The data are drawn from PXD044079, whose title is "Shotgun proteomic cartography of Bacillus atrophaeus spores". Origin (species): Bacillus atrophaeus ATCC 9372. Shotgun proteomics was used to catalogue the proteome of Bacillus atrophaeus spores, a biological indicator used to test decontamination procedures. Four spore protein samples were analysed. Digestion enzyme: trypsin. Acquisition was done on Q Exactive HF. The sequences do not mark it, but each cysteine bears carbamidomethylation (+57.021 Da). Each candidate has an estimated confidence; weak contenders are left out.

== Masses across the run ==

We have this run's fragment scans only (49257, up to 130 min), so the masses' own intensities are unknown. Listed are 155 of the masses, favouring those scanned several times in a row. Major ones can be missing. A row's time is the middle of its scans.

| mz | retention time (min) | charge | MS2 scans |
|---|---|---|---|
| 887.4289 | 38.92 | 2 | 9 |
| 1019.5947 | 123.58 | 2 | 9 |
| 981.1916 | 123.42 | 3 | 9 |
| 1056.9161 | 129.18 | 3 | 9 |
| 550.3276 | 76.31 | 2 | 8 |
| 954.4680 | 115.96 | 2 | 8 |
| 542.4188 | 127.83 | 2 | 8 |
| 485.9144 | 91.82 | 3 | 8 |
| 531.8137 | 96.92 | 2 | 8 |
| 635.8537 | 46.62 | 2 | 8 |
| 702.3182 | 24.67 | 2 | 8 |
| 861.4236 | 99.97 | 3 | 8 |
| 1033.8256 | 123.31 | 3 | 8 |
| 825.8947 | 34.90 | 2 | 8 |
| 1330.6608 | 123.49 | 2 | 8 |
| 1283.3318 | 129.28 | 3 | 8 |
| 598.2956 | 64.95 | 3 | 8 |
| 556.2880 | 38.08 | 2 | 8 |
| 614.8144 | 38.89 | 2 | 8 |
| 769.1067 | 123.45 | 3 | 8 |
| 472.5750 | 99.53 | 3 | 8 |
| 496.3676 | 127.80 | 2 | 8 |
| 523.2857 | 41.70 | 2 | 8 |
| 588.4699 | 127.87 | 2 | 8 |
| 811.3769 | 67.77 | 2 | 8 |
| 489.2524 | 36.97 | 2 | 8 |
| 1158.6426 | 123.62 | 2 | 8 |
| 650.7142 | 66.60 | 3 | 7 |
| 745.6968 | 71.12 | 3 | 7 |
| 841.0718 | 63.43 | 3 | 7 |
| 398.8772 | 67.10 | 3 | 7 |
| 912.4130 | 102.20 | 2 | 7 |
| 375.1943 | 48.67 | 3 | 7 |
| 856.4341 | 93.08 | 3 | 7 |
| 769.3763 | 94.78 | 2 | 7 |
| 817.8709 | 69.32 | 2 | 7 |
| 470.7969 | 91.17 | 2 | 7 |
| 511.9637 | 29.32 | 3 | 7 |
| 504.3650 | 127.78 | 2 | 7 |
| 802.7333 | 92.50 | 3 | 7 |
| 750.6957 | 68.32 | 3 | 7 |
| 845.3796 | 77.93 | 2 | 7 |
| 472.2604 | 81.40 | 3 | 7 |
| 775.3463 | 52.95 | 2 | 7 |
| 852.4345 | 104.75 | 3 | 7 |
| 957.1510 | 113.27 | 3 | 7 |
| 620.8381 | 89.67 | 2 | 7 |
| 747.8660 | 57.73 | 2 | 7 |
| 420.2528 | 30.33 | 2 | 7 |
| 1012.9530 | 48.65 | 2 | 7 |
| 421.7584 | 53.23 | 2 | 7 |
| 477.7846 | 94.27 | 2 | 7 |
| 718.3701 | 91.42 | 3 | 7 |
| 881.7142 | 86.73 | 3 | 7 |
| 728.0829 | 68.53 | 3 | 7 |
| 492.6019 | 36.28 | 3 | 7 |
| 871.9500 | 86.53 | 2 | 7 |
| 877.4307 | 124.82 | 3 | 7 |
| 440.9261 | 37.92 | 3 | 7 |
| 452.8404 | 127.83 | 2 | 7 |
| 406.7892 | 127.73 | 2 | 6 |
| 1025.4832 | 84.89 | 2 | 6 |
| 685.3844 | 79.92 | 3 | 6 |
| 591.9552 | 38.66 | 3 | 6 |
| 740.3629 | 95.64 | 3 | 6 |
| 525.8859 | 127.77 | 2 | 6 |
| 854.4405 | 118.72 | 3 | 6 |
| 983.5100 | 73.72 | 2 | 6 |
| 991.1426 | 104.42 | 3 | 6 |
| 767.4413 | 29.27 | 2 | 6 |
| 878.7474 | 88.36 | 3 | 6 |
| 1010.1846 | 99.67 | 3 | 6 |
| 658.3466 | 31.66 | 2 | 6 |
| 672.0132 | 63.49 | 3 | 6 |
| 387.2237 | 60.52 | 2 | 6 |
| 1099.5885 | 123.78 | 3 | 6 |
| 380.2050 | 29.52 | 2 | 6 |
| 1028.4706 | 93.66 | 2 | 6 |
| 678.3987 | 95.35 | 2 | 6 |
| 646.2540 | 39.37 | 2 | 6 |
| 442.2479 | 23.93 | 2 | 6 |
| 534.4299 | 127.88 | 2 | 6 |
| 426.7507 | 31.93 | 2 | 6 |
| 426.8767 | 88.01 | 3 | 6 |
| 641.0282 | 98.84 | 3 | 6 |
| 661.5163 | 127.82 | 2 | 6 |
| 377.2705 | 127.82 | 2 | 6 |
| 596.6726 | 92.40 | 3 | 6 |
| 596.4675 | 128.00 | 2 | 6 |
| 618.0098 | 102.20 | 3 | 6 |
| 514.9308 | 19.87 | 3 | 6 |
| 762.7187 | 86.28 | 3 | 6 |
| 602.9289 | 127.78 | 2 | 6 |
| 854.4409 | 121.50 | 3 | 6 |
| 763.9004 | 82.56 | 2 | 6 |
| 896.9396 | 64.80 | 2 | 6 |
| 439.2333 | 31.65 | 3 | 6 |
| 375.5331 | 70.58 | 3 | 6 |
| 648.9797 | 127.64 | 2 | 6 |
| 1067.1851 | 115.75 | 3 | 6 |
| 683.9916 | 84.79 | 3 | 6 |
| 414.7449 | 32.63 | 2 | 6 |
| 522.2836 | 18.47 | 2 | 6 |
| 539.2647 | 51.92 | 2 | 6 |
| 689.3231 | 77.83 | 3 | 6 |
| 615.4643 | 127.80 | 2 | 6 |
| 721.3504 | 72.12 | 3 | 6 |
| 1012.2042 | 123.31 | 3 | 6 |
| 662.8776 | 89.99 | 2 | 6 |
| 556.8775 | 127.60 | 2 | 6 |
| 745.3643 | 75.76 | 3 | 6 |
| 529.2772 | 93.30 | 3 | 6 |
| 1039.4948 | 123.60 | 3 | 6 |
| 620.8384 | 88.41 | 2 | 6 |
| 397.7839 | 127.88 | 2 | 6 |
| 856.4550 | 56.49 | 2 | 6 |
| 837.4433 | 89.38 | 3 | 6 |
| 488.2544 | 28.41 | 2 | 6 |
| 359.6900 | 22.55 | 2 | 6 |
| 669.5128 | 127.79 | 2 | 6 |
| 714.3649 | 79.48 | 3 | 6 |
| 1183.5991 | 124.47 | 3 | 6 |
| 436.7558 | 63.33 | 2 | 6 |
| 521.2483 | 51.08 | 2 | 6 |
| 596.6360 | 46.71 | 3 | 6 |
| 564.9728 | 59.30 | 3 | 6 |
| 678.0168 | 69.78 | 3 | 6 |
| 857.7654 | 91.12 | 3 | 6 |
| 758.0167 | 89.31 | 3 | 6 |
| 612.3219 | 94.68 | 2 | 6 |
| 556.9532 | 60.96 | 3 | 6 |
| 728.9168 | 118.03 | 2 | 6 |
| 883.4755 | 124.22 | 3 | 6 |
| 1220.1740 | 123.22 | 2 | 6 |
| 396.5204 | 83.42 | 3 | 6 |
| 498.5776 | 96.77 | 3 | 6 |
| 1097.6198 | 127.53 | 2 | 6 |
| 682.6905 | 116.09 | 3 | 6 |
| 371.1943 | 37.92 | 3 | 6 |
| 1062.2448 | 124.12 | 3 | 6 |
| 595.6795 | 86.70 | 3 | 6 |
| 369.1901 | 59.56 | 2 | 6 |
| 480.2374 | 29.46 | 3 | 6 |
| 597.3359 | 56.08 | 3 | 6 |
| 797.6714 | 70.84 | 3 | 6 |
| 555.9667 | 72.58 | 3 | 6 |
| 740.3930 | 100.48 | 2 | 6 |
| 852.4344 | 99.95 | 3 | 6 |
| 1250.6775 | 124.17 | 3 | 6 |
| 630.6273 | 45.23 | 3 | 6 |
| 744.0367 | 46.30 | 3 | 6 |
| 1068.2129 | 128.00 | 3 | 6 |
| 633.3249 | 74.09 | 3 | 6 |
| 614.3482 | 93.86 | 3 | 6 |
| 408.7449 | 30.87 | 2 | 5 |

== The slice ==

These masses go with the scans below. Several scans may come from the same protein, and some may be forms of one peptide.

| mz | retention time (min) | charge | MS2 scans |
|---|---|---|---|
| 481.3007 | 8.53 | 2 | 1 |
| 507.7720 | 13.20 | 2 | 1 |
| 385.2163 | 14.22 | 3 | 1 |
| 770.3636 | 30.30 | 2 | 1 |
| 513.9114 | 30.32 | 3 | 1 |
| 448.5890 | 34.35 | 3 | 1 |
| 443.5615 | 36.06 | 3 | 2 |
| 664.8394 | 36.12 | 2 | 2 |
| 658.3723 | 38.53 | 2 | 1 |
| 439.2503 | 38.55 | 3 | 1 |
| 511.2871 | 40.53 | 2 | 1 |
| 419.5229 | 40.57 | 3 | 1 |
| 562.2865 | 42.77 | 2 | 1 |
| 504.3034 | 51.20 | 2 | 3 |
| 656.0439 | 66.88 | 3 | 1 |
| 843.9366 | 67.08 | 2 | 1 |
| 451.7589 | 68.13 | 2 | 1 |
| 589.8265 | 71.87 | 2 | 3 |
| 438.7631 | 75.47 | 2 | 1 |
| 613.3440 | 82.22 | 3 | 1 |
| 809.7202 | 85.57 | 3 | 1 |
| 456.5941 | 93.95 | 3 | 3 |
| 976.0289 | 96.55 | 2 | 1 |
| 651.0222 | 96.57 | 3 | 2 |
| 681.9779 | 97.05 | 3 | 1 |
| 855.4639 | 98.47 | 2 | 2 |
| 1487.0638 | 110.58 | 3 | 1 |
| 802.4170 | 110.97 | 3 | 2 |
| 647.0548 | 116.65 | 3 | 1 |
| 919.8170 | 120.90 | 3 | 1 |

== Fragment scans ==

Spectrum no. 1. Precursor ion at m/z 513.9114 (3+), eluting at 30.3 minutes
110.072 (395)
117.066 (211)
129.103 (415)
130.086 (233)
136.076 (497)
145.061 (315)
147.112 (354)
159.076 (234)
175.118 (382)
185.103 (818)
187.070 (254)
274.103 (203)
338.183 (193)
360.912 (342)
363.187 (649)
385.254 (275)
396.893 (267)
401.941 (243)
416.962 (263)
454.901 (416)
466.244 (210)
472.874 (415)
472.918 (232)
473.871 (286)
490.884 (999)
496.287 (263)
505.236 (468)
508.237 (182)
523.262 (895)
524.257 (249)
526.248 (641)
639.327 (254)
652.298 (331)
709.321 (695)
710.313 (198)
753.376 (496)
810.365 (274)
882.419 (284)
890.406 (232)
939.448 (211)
Fragment matches:
Imm-H 110.072
Imm-Y 136.076
y(1)+ 175.118
y(2)+ 338.183
y(3)+ 466.244
precursor-NH3+++ 508.237
y(4)+ 523.262
y(5)+ 652.298
y(6)+ 709.321
y(7)+ 810.365
Call: QIHTYSTGEGQYR - secure
Probably co-isolated: SGENLYSEK (2+, m/z 513.74): b(2)+ 145.061, y(1)+ 147.112, b(3)+ 274.103, y(3)+ 363.187, y(4)+ 526.248, y(6)+ 753.376, y(7)+ 882.419

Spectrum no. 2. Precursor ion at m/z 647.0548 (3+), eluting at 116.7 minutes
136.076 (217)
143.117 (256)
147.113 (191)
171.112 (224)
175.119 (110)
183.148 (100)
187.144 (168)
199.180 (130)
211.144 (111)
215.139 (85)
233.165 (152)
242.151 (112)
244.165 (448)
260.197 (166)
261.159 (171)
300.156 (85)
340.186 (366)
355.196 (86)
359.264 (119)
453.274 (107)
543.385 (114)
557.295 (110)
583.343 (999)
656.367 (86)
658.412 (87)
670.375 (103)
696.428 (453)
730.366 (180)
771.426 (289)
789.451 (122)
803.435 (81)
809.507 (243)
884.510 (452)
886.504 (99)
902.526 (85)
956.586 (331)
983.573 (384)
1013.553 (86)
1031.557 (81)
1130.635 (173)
Fragment matches:
y(1)+ 147.113
internal LP-CO 183.148
a(2)+ 187.144
internal LP 211.144
b(2)+ 215.139
internal FL-CO 233.165
y(2)+ 244.165
internal FL 261.159
internal ADL 300.156
internal PLE 340.186
y(3)-H2O+ 355.196
y(5)+ 583.343
y(6)+ 696.428
b(7)+ 771.426
y(7)+ 809.507
b(8)+ 884.510
y(8)+ 956.586
b(9)+ 983.573
b(10)+ 1130.635
Call: TLLKEADLVFLLPLEPK - secure

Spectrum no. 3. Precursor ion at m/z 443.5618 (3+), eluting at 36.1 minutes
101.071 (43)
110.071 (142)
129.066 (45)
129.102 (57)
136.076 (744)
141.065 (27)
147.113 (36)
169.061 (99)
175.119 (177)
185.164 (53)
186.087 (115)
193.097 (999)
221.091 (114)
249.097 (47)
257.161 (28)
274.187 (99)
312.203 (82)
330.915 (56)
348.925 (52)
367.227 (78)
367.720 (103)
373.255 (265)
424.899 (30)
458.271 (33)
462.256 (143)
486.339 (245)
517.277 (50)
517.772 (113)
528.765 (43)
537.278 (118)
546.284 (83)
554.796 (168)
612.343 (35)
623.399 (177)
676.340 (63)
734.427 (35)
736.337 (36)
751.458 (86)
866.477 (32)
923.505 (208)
Fragment matches:
Imm-Q 101.071
Imm-H 110.071
Imm-Y 136.076
y(1)+ 175.119
internal GQ 186.087
a(2)+ 193.097
b(2)+ 221.091
y(2)-NH3+ 257.161
y(2)+ 274.187
y(5)++ 312.203
y(6)-NH3++ 367.720
y(3)+ 373.255
y(8)++ 462.256
y(4)+ 486.339
y(9)-H2O++ 517.277
y(9)-NH3++ 517.772
y(10)-NH3++ 546.284
y(10)++ 554.796
y(5)+ 623.399
y(6)-NH3+ 734.427
y(6)+ 751.458
y(7)+ 866.477
y(8)+ 923.505
Call: GYGQGDQHIVVR - secure

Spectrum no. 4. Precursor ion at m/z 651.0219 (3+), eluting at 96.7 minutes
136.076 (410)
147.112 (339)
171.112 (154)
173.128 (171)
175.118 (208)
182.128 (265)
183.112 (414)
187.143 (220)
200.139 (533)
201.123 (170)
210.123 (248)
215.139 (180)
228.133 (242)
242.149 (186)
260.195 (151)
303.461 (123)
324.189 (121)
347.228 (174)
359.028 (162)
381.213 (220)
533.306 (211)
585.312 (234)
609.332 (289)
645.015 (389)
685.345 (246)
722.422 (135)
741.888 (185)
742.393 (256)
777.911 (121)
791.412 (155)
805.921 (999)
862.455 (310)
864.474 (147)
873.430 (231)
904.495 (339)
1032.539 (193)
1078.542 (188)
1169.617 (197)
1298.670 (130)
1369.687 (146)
Fragment matches:
y(1)+ 147.112
internal IG 171.112
internal LS-CO 173.128
internal LS-H2O 183.112
a(2)+ 200.139
internal LS 201.123
b(2)-H2O+ 210.123
b(2)+ 228.133
internal QL 242.149
y(2)+ 260.195
b(3)-NH3+ 324.189
y(3)+ 347.228
b(4)-NH3+ 381.213
y(10)++ 585.312
precursor-H2O+++ 645.015
y(12)++ 685.345
y(13)++ 741.888
y(13)++ 13C 742.393
y(7)+ 791.412
y(15)++ 805.921
y(16)++ 862.455
y(8)+ 904.495
y(9)+ 1032.539
y(10)+ 1169.617
y(11)+ 1298.670
y(12)+ 1369.687
Call: QVIGAIAEHQLDSELSLK - secure

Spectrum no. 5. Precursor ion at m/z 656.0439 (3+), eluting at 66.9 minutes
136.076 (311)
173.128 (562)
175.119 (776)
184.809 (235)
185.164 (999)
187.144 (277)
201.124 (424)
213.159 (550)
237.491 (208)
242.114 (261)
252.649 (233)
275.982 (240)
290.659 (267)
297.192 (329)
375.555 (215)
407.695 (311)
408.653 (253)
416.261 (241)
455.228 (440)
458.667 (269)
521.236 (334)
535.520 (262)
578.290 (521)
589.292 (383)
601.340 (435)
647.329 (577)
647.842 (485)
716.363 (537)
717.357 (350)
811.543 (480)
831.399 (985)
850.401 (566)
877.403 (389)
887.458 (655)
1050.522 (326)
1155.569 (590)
Fragment matches:
y(1)+ 175.119
y(7)-NH3++ 407.695
y(3)+ 416.261
y(11)++ 578.290
y(5)+ 601.340
y(6)+ 716.363
b(7)+ 811.543
y(7)+ 831.399
y(11)+ 1155.569
Call: KKINITIPAGVDDGQQLR - probable

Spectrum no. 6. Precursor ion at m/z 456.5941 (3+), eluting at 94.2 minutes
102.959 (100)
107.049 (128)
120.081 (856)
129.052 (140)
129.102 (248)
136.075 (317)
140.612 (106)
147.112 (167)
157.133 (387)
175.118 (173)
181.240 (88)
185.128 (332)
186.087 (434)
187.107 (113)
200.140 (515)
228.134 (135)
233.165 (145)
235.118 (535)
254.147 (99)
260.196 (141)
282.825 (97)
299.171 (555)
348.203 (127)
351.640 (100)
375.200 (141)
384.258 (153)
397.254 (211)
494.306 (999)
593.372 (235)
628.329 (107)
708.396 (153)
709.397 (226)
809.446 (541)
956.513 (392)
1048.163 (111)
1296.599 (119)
Fragment matches:
Imm-F 120.081
y(1)-H2O+ 129.102
y(1)+ 147.112
a(2)+ 157.133
b(2)+ 185.128
internal AN 186.087
internal NL-CO 200.140
internal NL 228.134
internal PH 235.118
y(2)+ 260.196
b(3)+ 299.171
internal PHL 348.203
internal NLF 375.200
y(3)+ 397.254
y(4)+ 494.306
y(5)+ 593.372
y(6)+ 708.396
y(7)+ 809.446
y(8)+ 956.513
Call: IANLFTDVPHLK - secure

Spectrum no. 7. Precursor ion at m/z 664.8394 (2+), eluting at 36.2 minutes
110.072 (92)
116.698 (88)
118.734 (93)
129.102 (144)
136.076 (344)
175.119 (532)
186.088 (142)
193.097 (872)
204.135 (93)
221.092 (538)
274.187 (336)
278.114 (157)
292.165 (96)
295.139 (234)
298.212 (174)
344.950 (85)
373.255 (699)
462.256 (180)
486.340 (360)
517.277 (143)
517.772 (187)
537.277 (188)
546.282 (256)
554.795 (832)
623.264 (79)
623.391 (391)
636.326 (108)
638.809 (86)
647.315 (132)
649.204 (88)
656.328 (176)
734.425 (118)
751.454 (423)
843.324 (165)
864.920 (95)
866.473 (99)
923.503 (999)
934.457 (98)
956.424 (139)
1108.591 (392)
The same neutral mass as scan 3, in a different charge state and at about the same time. Shared peaks include that scan's y(3)+, y(4)+, y(5)+, y(6)+, y(7)+, y(8)+, y(8)++ and y(10)++.
Fragment matches:
Imm-H 110.072
Imm-Y 136.076
y(1)+ 175.119
internal GQ 186.088
a(2)+ 193.097
b(2)+ 221.092
y(2)+ 274.187
b(3)+ 278.114
y(3)+ 373.255
y(8)++ 462.256
y(4)+ 486.340
y(9)-H2O++ 517.277
y(9)-NH3++ 517.772
y(10)-NH3++ 546.282
y(10)++ 554.795
y(5)+ 623.391
y(11)++ 636.326
precursor-NH3++ 656.328
y(6)-NH3+ 734.425
y(6)+ 751.454
y(7)+ 866.473
y(8)+ 923.503
b(9)+ 956.424
y(10)+ 1108.591
Call: GYGQGDQHIVVR - secure

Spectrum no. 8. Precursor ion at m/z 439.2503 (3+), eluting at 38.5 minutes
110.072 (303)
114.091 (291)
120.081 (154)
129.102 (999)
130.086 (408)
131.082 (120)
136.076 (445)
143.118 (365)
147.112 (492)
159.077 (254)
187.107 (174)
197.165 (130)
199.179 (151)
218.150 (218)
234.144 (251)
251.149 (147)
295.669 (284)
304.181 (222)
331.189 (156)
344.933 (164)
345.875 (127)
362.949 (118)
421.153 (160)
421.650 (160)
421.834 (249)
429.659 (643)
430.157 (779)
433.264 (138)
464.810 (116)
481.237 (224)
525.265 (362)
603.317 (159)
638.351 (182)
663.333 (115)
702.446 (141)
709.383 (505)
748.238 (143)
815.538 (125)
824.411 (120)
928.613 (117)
Fragment matches:
Imm-H 110.072
y(1)-H2O+ 129.102
y(1)-NH3+ 130.086
Imm-Y 136.076
y(1)+ 147.112
y(2)+ 218.150
b(5)-NH3++ 295.669
b(5)++ 304.181
b(6)-NH3++ 331.189
y(9)++ 481.237
y(5)+ 525.265
y(6)+ 638.351
y(7)+ 709.383
y(8)+ 824.411
Call: KIIHDALSGYAK - secure

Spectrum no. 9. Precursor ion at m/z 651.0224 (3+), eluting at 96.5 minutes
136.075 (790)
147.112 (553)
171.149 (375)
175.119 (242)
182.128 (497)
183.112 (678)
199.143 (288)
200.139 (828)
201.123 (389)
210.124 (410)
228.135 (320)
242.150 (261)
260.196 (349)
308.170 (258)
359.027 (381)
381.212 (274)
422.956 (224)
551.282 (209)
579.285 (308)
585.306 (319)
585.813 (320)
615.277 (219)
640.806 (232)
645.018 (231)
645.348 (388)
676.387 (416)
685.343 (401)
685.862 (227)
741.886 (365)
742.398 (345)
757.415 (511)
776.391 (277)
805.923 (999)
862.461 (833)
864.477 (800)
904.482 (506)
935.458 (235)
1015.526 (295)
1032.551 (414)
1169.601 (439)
The same precursor as scan 4 and at about the same time. Recurring here: that scan's y(8)+, y(9)+, y(10)+, y(10)++, y(12)++, y(13)++, y(15)++ and y(16)++.
Fragment matches:
y(1)+ 147.112
internal LS-H2O 183.112
a(2)+ 200.139
internal LS 201.123
b(2)-H2O+ 210.124
b(2)+ 228.135
internal QL 242.150
y(2)+ 260.196
b(4)-NH3+ 381.212
y(10)++ 585.306
y(10)++ 13C 585.813
precursor-H2O+++ 645.018
precursor-NH3+++ 645.348
y(6)+ 676.387
y(12)++ 685.343
y(13)++ 741.886
y(15)++ 805.923
y(16)++ 862.461
y(8)+ 904.482
y(9)-NH3+ 1015.526
y(9)+ 1032.551
y(10)+ 1169.601
Call: QVIGAIAEHQLDSELSLK - secure

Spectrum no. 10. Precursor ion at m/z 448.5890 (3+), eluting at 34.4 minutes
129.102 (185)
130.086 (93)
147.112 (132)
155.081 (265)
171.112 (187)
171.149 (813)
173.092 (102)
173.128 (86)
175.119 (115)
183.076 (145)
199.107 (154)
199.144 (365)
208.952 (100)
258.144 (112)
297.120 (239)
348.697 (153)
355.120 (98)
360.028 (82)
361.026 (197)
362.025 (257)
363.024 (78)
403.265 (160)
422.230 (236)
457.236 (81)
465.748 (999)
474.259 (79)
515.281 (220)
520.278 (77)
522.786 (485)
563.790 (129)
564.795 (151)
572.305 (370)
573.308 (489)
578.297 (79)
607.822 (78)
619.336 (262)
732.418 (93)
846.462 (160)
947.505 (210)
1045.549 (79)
Fragment matches:
y(1)-H2O+ 129.102
y(1)-NH3+ 130.086
y(1)+ 147.112
internal TP-CO 171.112
a(2)+ 171.149
internal TP 199.107
b(2)+ 199.144
y(2)-NH3+ 258.144
y(3)+ 403.265
y(8)-NH3++ 465.748
y(8)++ 474.259
y(9)++ 522.786
y(10)-NH3++ 564.795
y(10)++ 573.308
y(5)+ 619.336
y(6)+ 732.418
y(7)+ 846.462
y(8)+ 947.505
Call: VVTPTNLTDKQK - secure

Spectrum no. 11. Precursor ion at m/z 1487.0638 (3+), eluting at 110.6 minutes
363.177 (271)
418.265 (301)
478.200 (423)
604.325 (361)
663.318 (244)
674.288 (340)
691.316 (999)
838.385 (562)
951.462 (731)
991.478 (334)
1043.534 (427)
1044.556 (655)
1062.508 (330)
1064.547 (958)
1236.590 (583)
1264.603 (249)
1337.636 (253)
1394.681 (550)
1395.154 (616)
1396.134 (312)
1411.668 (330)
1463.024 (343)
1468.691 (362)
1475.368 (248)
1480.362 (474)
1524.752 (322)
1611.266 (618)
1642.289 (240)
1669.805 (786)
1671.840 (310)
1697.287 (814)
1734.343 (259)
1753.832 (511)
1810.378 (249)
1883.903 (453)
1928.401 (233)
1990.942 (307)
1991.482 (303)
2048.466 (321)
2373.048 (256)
Fragment matches: none made
Call: unidentified

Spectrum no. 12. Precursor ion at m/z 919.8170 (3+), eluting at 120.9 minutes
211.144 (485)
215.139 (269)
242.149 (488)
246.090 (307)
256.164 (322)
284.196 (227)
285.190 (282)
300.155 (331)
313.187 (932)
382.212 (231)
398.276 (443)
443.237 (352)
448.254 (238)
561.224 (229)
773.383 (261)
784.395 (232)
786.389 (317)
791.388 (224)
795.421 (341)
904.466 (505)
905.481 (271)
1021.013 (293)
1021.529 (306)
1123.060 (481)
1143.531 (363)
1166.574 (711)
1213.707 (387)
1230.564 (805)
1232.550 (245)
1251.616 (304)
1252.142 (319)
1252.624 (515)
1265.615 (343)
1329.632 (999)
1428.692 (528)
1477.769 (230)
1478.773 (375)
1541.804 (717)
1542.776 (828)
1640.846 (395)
Fragment matches:
internal AIG 242.149
b(3)+ 256.164
internal IGL 284.196
a(4)+ 285.190
internal DAL 300.155
b(4)+ 313.187
y(8)++ 443.237
y(7)+ 784.395
y(17)-NH3++ 904.466
y(19)++ 1021.013
y(21)++ 1123.060
y(10)+ 1143.531
y(22)++ 1166.574
y(11)+ 1230.564
y(12)+ 1329.632
y(13)+ 1428.692
y(14)+ 1541.804
y(15)+ 1640.846
Call: AAIGLSGFTDALVLVVSEETGKM[Oxidation]SFAK - secure

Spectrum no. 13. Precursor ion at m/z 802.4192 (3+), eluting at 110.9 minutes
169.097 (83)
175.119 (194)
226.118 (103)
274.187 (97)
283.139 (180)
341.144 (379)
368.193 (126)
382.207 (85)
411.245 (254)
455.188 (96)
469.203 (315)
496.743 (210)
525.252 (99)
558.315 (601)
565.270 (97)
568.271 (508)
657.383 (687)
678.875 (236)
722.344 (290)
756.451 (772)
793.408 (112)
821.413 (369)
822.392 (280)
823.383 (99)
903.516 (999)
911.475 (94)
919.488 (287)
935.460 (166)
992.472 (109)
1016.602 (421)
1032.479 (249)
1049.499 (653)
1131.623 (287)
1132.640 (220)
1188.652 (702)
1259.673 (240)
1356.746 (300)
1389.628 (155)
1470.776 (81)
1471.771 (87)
Fragment matches:
internal PA 169.097
y(1)+ 175.119
internal GPA 226.118
y(2)+ 274.187
internal GGPA 283.139
internal GEPG 341.144
internal PGVN 368.193
b(4)+ 382.207
y(3)+ 411.245
y(4)+ 558.315
b(6)+ 568.271
y(5)+ 657.383
y(12)++ 678.875
b(8)+ 722.344
y(6)+ 756.451
b(9)+ 821.413
y(7)+ 903.516
y(18)++ 919.488
b(10)+ 935.460
b(11)+ 992.472
y(8)+ 1016.602
b(12)-NH3+ 1032.479
b(12)+ 1049.499
y(9)+ 1131.623
y(10)+ 1188.652
y(11)+ 1259.673
y(12)+ 1356.746
b(16)+ 1389.628
y(14)+ 1470.776
y(14)+ 13C 1471.771
Call: PVGQGEPGVNGGPAGDLFVVFHVR - uncertain / VPGQGEPGVNGGPAGDLFVVFHVR - outside chance
The order of two neighbouring residues is in doubt.

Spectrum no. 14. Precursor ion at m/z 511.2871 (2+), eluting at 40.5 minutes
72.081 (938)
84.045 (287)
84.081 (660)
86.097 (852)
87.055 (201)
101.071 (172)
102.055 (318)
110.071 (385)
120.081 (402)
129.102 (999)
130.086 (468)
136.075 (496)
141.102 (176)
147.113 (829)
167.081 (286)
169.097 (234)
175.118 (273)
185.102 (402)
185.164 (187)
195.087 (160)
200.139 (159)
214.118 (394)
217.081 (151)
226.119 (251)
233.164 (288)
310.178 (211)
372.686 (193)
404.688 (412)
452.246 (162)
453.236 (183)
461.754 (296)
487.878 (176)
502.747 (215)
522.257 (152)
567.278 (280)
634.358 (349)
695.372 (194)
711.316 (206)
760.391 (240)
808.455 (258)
Fragment matches:
Imm-V 72.081
Imm-K-NH3 84.081
Imm-L/I 86.097
Imm-N 87.055
Imm-F 120.081
y(1)-H2O+ 129.102
y(1)-NH3+ 130.086
y(1)+ 147.113
y(2)-H2O+ 200.139
b(2)+ 214.118
b(3)-NH3+ 310.178
y(4)+ 452.246
y(8)-NH3++ 453.236
y(8)++ 461.754
y(5)+ 567.278
y(6)+ 695.372
y(7)+ 808.455
Call: VNLKDSFAK - secure

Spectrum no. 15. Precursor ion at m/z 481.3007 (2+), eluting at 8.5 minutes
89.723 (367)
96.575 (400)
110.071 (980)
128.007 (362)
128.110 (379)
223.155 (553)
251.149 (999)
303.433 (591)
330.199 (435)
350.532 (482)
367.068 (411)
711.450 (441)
Fragment matches:
Imm-H 110.071
a(2)+ 223.155
b(2)+ 251.149
y(6)+ 711.450
Call: HLVISHKK - uncertain

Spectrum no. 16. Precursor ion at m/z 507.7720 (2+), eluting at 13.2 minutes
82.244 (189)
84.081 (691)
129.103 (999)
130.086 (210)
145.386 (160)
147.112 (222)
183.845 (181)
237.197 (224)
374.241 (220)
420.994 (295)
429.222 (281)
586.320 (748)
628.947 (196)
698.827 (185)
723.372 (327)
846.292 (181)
Fragment matches:
Imm-K-NH3 84.081
y(1)-H2O+ 129.103
y(1)-NH3+ 130.086
y(1)+ 147.112
y(3)+ 374.241
b(3)+ 429.222
y(5)+ 586.320
y(6)+ 723.372
Call: KYHPDINK - secure

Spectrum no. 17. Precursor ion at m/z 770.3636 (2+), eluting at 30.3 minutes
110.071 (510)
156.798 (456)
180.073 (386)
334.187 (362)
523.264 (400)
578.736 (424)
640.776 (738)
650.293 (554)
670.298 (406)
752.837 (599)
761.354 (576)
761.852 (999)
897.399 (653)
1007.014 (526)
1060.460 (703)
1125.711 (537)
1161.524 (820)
Fragment matches:
Imm-H 110.071
y(4)+ 523.264
y(11)-H2O++ 640.776
precursor-H2O++ 761.354
precursor-NH3++ 761.852
y(8)+ 897.399
y(9)+ 1060.460
y(10)+ 1161.524
Call: QIHTYSTGEGQYR - probable

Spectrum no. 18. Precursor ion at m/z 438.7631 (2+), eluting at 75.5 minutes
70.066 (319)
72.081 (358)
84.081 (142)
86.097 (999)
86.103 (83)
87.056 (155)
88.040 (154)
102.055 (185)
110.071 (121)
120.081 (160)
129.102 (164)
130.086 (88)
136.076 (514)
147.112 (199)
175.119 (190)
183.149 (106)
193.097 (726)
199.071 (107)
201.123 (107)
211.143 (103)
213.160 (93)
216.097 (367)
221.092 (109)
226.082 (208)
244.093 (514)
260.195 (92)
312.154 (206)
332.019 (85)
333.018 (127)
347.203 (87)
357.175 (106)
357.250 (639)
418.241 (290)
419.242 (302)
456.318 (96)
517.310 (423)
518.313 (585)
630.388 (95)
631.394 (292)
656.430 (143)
Fragment matches:
Imm-P 70.066
Imm-V 72.081
Imm-K-NH3 84.081
Imm-L/I 86.097
y(1)-H2O+ 129.102
y(1)-NH3+ 130.086
Imm-Y 136.076
y(1)+ 147.112
internal PL-CO 183.149
a(2)+ 193.097
internal SL 201.123
internal PL 211.143
internal LV 213.160
b(2)+ 221.092
y(2)+ 260.195
y(3)+ 357.250
y(4)+ 456.318
y(6)+ 656.430
Call: GYSLVPLK - secure

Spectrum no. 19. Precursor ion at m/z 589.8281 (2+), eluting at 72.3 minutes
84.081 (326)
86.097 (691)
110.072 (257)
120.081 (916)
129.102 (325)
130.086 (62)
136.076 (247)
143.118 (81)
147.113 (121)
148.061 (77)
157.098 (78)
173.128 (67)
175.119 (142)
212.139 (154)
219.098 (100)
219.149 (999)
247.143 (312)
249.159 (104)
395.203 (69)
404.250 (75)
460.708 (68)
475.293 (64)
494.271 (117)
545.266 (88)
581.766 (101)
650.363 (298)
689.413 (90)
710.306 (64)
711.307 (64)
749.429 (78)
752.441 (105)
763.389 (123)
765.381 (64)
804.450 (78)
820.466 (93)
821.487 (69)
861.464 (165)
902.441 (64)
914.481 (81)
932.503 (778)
Fragment matches:
Imm-K-NH3 84.081
Imm-L/I 86.097
Imm-F 120.081
y(1)-H2O+ 129.102
y(1)-NH3+ 130.086
y(1)+ 147.113
a(2)+ 219.149
b(2)+ 247.143
y(4)+ 404.250
y(5)+ 475.293
y(7)+ 689.413
y(8)+ 804.450
y(9)+ 861.464
y(10)-H2O+ 914.481
y(10)+ 932.503
Call: FVAGDTIASAVK - probable

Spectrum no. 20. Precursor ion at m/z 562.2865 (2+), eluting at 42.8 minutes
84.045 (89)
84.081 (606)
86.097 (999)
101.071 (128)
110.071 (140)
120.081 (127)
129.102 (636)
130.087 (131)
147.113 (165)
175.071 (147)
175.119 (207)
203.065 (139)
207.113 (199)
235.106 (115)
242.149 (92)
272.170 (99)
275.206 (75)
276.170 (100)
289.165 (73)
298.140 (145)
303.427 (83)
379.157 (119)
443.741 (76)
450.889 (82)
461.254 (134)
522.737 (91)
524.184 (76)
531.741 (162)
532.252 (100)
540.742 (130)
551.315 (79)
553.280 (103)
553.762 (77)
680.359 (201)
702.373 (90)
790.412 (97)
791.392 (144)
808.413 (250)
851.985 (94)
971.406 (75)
Fragment matches:
Imm-E-H2O 84.045
Imm-K-NH3 84.081
Imm-L/I 86.097
Imm-Q 101.071
Imm-F 120.081
y(1)-H2O+ 129.102
y(1)-NH3+ 130.087
y(1)+ 147.113
a(2)+ 175.071
b(2)+ 203.065
internal LQ 242.149
y(2)+ 275.206
internal FK 276.170
b(3)-H2O+ 298.140
y(7)++ 461.254
y(4)+ 551.315
precursor-H2O++ 553.280
y(5)+ 680.359
y(6)-H2O+ 790.412
y(6)-NH3+ 791.392
y(6)+ 808.413
Call: DSLQEEFKK - secure

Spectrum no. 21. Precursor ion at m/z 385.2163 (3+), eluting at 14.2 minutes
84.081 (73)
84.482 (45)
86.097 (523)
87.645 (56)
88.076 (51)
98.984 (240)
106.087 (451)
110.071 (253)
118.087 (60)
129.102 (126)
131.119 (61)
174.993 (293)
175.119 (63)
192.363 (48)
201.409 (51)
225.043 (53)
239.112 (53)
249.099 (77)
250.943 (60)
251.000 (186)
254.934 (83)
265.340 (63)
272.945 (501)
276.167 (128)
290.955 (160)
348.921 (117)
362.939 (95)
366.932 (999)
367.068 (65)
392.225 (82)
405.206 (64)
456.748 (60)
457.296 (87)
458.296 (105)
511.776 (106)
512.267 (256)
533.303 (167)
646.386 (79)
Fragment matches:
Imm-K-NH3 84.081
Imm-L/I 86.097
Imm-H 110.071
y(1)+ 175.119
y(2)+ 276.167
y(6)++ 392.225
y(3)+ 405.206
y(7)++ 456.748
y(8)-H2O++ 511.776
y(8)-NH3++ 512.267
y(4)+ 533.303
y(5)+ 646.386
Call: LQEHIKETR - secure

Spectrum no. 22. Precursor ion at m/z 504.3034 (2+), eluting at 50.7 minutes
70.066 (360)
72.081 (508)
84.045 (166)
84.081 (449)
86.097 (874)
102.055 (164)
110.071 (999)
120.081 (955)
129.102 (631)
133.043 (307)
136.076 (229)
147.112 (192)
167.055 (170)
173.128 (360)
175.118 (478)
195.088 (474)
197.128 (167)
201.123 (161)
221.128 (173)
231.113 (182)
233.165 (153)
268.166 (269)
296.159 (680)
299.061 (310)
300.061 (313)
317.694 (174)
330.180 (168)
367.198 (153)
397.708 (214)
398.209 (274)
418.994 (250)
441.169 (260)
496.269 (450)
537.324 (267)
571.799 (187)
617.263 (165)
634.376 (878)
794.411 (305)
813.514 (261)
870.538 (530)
Fragment matches:
Imm-V 72.081
Imm-E-H2O 84.045
Imm-L/I 86.097
Imm-E 102.055
Imm-H 110.071
y(1)+ 175.118
b(2)+ 195.088
y(7)+ 813.514
y(8)+ 870.538
Call: HGALIVIER - probable

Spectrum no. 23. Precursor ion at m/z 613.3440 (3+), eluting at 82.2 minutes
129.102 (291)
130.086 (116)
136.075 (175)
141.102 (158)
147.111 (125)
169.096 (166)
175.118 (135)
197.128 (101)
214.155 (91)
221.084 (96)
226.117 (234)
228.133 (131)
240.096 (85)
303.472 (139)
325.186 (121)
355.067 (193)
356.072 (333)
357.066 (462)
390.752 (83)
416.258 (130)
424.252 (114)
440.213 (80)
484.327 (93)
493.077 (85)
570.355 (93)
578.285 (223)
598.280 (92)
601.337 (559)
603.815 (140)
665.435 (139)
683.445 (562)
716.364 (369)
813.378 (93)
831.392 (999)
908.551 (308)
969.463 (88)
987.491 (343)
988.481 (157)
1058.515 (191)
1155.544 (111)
Relative to scan 5, the neutral mass is about 128.10 Da lighter. Shared peaks include scan 5's y(1)+, y(3)+, y(5)+, y(6)+, y(7)+ and y(11)++. Shifted by that mass: scan 5's b(7)+ to 683.445 (b(6)+ here).
Fragment matches:
internal PA-CO 141.102
internal PA 169.096
y(1)+ 175.118
internal PAG 226.117
internal IN 228.133
internal PAGV 325.186
b(7)++ 390.752
y(3)+ 416.258
internal PAGVD 440.213
b(5)+ 570.355
y(11)++ 578.285
y(5)+ 601.337
b(6)-H2O+ 665.435
b(6)+ 683.445
y(6)+ 716.364
y(7)-H2O+ 813.378
y(7)+ 831.392
b(9)+ 908.551
y(9)-H2O+ 969.463
y(9)+ 987.491
y(10)+ 1058.515
Call: KINITIPAGVDDGQQLR - secure

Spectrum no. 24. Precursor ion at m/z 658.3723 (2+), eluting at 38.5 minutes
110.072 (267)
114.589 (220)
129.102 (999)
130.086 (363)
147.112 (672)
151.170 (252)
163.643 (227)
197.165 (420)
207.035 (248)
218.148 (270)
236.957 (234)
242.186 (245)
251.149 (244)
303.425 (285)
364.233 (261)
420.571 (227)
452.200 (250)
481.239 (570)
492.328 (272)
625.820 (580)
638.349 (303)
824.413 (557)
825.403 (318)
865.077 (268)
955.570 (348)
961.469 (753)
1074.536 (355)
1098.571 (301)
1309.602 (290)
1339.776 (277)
The same neutral mass as scan 8, in a different charge state and at about the same time. Recurring here: that scan's y(1)+, y(2)+, y(6)+, y(8)+ and y(9)++.
Fragment matches:
Imm-H 110.072
y(1)-H2O+ 129.102
y(1)-NH3+ 130.086
y(1)+ 147.112
y(2)+ 218.148
b(2)+ 242.186
internal IIH 364.233
y(9)++ 481.239
b(4)+ 492.328
y(6)+ 638.349
y(8)+ 824.413
y(9)+ 961.469
Call: KIIHDALSGYAK - secure

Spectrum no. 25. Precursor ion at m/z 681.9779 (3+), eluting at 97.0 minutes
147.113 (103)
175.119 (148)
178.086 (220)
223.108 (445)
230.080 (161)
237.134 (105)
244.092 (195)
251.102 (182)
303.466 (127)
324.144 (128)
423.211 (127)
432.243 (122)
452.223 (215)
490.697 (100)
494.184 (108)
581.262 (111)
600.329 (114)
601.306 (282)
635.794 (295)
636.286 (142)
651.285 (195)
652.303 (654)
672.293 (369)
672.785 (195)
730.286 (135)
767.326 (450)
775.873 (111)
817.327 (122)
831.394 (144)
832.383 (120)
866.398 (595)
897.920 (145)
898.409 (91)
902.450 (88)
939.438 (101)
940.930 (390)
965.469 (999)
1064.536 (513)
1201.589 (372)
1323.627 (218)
Fragment matches:
y(1)+ 175.119
a(2)+ 223.108
internal HV 237.134
internal DQ 244.092
b(2)+ 251.102
internal WH 324.144
internal WHV 423.211
y(3)+ 452.223
b(7)++ 490.697
b(4)+ 494.184
y(4)+ 581.262
y(10)++ 601.306
y(5)+ 652.303
y(6)+ 767.326
y(12)++ 775.873
y(13)-NH3++ 831.394
y(7)+ 866.398
y(15)++ 940.930
y(8)+ 965.469
y(9)+ 1064.536
y(10)+ 1201.589
Call: YSDQYWHVVVDAENYR - secure

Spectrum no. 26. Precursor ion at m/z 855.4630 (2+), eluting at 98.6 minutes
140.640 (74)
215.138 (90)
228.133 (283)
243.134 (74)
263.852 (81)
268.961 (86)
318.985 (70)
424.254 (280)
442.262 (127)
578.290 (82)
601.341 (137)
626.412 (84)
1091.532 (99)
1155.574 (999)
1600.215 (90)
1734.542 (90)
Compared with scan 23, this peptide measures about 128.10 Da lighter. Recurring here: that scan's y(5)+ and y(11)++. Moved by the same mass: that scan's b(5)+ to 442.262 (b(4)+ here).
Fragment matches:
internal IT 215.138
b(2)+ 228.133
b(4)-H2O+ 424.254
b(4)+ 442.262
y(11)++ 578.290
y(5)+ 601.341
y(11)+ 1155.574
Call: INITIPAGVDDGQQLR - probable

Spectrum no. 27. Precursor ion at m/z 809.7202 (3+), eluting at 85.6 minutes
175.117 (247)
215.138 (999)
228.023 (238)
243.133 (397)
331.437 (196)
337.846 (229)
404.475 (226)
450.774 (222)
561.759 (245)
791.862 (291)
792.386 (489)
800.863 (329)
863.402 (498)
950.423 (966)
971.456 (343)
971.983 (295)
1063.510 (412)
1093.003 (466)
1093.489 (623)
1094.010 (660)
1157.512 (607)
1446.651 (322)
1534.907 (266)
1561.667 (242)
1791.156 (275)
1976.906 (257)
Fragment matches:
y(1)+ 175.117
a(2)+ 215.138
b(2)+ 243.133
y(13)++ 791.862
y(7)+ 863.402
y(8)+ 950.423
y(16)++ 971.456
y(9)+ 1063.510
y(19)++ 1093.003
y(20)++ 1157.512
Call: IEGGEVFLHNMHISPYEQGNR - probable

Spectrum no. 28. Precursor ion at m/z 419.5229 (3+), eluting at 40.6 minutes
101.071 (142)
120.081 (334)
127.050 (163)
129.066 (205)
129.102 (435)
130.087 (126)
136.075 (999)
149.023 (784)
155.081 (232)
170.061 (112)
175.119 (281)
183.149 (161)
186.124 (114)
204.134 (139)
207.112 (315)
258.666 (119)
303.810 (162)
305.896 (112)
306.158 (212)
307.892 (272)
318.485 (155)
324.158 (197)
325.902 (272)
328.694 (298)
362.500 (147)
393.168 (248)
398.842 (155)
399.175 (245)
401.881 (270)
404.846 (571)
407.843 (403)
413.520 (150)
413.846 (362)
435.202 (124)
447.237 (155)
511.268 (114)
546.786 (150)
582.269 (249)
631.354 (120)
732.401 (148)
Fragment matches: none made
Call: no confident match

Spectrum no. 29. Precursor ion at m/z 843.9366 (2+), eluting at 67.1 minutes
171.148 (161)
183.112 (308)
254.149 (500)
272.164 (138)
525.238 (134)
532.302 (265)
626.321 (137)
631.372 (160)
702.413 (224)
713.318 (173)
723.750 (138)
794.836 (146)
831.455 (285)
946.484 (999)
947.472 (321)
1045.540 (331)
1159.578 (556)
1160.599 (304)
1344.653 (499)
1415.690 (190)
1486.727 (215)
Fragment matches:
b(2)-H2O+ 183.112
b(3)-H2O+ 254.149
b(3)+ 272.164
y(5)+ 532.302
y(6)+ 631.372
y(7)+ 702.413
y(8)+ 831.455
y(9)+ 946.484
y(10)+ 1045.540
y(11)+ 1159.578
y(13)+ 1344.653
y(14)+ 1415.690
y(15)+ 1486.727
Call: VTAAGQNVDEAVQSGLK - secure

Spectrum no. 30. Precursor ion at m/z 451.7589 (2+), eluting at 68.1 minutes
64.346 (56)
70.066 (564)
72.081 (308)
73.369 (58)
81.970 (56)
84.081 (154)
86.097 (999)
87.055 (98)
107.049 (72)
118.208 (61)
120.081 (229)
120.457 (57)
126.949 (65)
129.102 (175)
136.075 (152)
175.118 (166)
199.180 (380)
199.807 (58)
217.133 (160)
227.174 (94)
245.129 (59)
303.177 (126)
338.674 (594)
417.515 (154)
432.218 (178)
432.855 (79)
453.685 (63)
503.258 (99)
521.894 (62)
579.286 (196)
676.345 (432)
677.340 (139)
Fragment matches:
Imm-P 70.066
Imm-L/I 86.097
Imm-F 120.081
y(1)+ 175.118
a(2)+ 199.180
internal PF-CO 217.133
b(2)+ 227.174
internal PF 245.129
y(2)+ 303.177
y(5)++ 338.674
y(3)+ 432.218
y(4)+ 579.286
y(5)+ 676.345
Call: LIPFEQR - secure

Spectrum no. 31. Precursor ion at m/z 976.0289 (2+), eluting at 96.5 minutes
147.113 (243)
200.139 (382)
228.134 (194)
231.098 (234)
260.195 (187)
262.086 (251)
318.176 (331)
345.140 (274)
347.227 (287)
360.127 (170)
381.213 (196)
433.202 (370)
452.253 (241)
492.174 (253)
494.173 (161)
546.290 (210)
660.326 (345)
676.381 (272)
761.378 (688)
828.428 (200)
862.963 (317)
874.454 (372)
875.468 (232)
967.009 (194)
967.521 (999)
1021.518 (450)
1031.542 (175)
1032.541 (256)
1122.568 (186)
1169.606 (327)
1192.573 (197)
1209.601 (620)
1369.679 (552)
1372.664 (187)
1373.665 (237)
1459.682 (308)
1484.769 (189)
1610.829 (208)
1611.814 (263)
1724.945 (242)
Same neutral mass as scan 4, in a different charge state and at about the same time. Shared peaks include scan 4's b(2)+, y(1)+, y(2)+, y(3)+, y(9)+, y(10)+ and y(12)+.
Fragment matches:
y(1)+ 147.113
a(2)+ 200.139
b(2)+ 228.134
y(2)+ 260.195
y(3)+ 347.227
b(4)-NH3+ 381.213
b(5)-NH3+ 452.253
y(6)+ 676.381
precursor-H2O++ 967.009
precursor-NH3++ 967.521
y(9)+ 1032.541
y(10)+ 1169.606
y(12)+ 1369.679
y(15)+ 1610.829
Call: QVIGAIAEHQLDSELSLK - secure
Probably co-isolated: TENM[Oxidation]SYSTFITNLDNGK (2+, m/z 975.94): b(2)+ 231.098, y(3)+ 318.176, b(3)+ 345.140, y(4)+ 433.202, b(4)+ 492.174, y(6)+ 660.326, y(7)+ 761.378, y(8)+ 874.454, y(10)+ 1122.568, y(11)+ 1209.601, y(12)+ 1372.664

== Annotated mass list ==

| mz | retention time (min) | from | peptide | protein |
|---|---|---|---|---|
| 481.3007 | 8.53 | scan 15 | HLVISHKK (uncertain) | khpB, if the peptide is right |
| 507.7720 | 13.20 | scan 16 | KYHPDINK | dnaJ |
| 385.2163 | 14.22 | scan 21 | LQEHIKETR | ABC transporter membrane protein (A0ABM5LUI9) |
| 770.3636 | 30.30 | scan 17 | QIHTYSTGEGQYR | khpB |
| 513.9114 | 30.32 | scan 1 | QIHTYSTGEGQYR | khpB |
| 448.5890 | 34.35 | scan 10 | VVTPTNLTDKQK | dnaJ |
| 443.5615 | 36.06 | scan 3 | GYGQGDQHIVVR | dnaJ |
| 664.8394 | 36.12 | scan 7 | GYGQGDQHIVVR | dnaJ |
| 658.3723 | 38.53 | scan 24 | KIIHDALSGYAK | khpB |
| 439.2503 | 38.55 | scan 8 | KIIHDALSGYAK | khpB |
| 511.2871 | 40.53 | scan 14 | VNLKDSFAK | smpB |
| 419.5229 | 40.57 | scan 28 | unknown | - |
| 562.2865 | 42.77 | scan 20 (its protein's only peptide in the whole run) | DSLQEEFKK | Quaternary amine transport ATP-binding protein (A0ABN3ZEI8) (rests on one peptide) |
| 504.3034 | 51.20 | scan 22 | HGALIVIER | dacB |
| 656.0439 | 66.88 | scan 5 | KKINITIPAGVDDGQQLR | dnaJ |
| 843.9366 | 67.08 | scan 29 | VTAAGQNVDEAVQSGLK | khpB |
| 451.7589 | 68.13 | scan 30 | LIPFEQR | ABC transporter membrane protein (A0ABM5LUI9) |
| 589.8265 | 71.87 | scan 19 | FVAGDTIASAVK | proline dehydrogenase (A0ABM5M146) |
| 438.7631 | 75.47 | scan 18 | GYSLVPLK | smpB |
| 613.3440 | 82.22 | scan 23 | KINITIPAGVDDGQQLR | dnaJ |
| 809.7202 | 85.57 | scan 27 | IEGGEVFLHNMHISPYEQGNR | smpB |
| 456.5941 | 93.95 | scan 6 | IANLFTDVPHLK | ABC transporter membrane protein (A0ABM5LUI9) |
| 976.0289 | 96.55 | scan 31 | QVIGAIAEHQLDSELSLK | proline dehydrogenase (A0ABM5M146) |
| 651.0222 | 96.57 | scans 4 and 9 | QVIGAIAEHQLDSELSLK | proline dehydrogenase (A0ABM5M146) |
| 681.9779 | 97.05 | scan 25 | YSDQYWHVVVDAENYR | khpB |
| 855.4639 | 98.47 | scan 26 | INITIPAGVDDGQQLR | dnaJ |
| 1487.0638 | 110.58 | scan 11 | unknown | - |
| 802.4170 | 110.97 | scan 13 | PVGQGEPGVNGGPAGDLFVVFHVR (only a guess) | - |
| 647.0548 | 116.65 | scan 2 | TLLKEADLVFLLPLEPK | ABC transporter membrane protein (A0ABM5LUI9) |
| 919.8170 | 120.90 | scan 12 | AAIGLSGFTDALVLVVSEETGKM[Oxidation]SFAK | dacB |

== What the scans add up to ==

- Scans 1, 8, 17, 24, 25 and 29: 4 peptides of RNA-binding protein KhpB (khpB, A0ABM5M374). These scans cover residues 4-20, 124-139 and 175-199 of its 207 residues. Scan 15 may belong here too.
- Scans 2, 6, 21 and 30: 4 peptides of ABC transporter membrane protein (BATR1942_02655, A0ABM5LUI9). These scans cover residues 12-20, 78-94, 235-246 and 261-267 of its 408 residues.
- Scans 3, 5, 7, 10, 16, 23 and 26: 6 peptides of Chaperone protein DnaJ (dnaJ, A0ABM5LZD0). These scans cover residues 31-38, 211-228 and 316-339 of its 371 residues.
- Scans 4, 9, 19 and 31: 2 peptides of proline dehydrogenase (BATR1942_14350, A0ABM5M146). These scans cover residues 31-42 and 78-95 of its 302 residues.
- Scans 12 and 22: 2 peptides of Diadenylate cyclase (dacB, A0ABM5LXJ3). These scans cover residues 91-99 and 168-194 of its 205 residues.
- Scans 14, 18 and 27: 3 peptides of SsrA-binding protein (smpB, A0ABM5M134). These scans cover residues 44-73 and 102-109 of its 156 residues.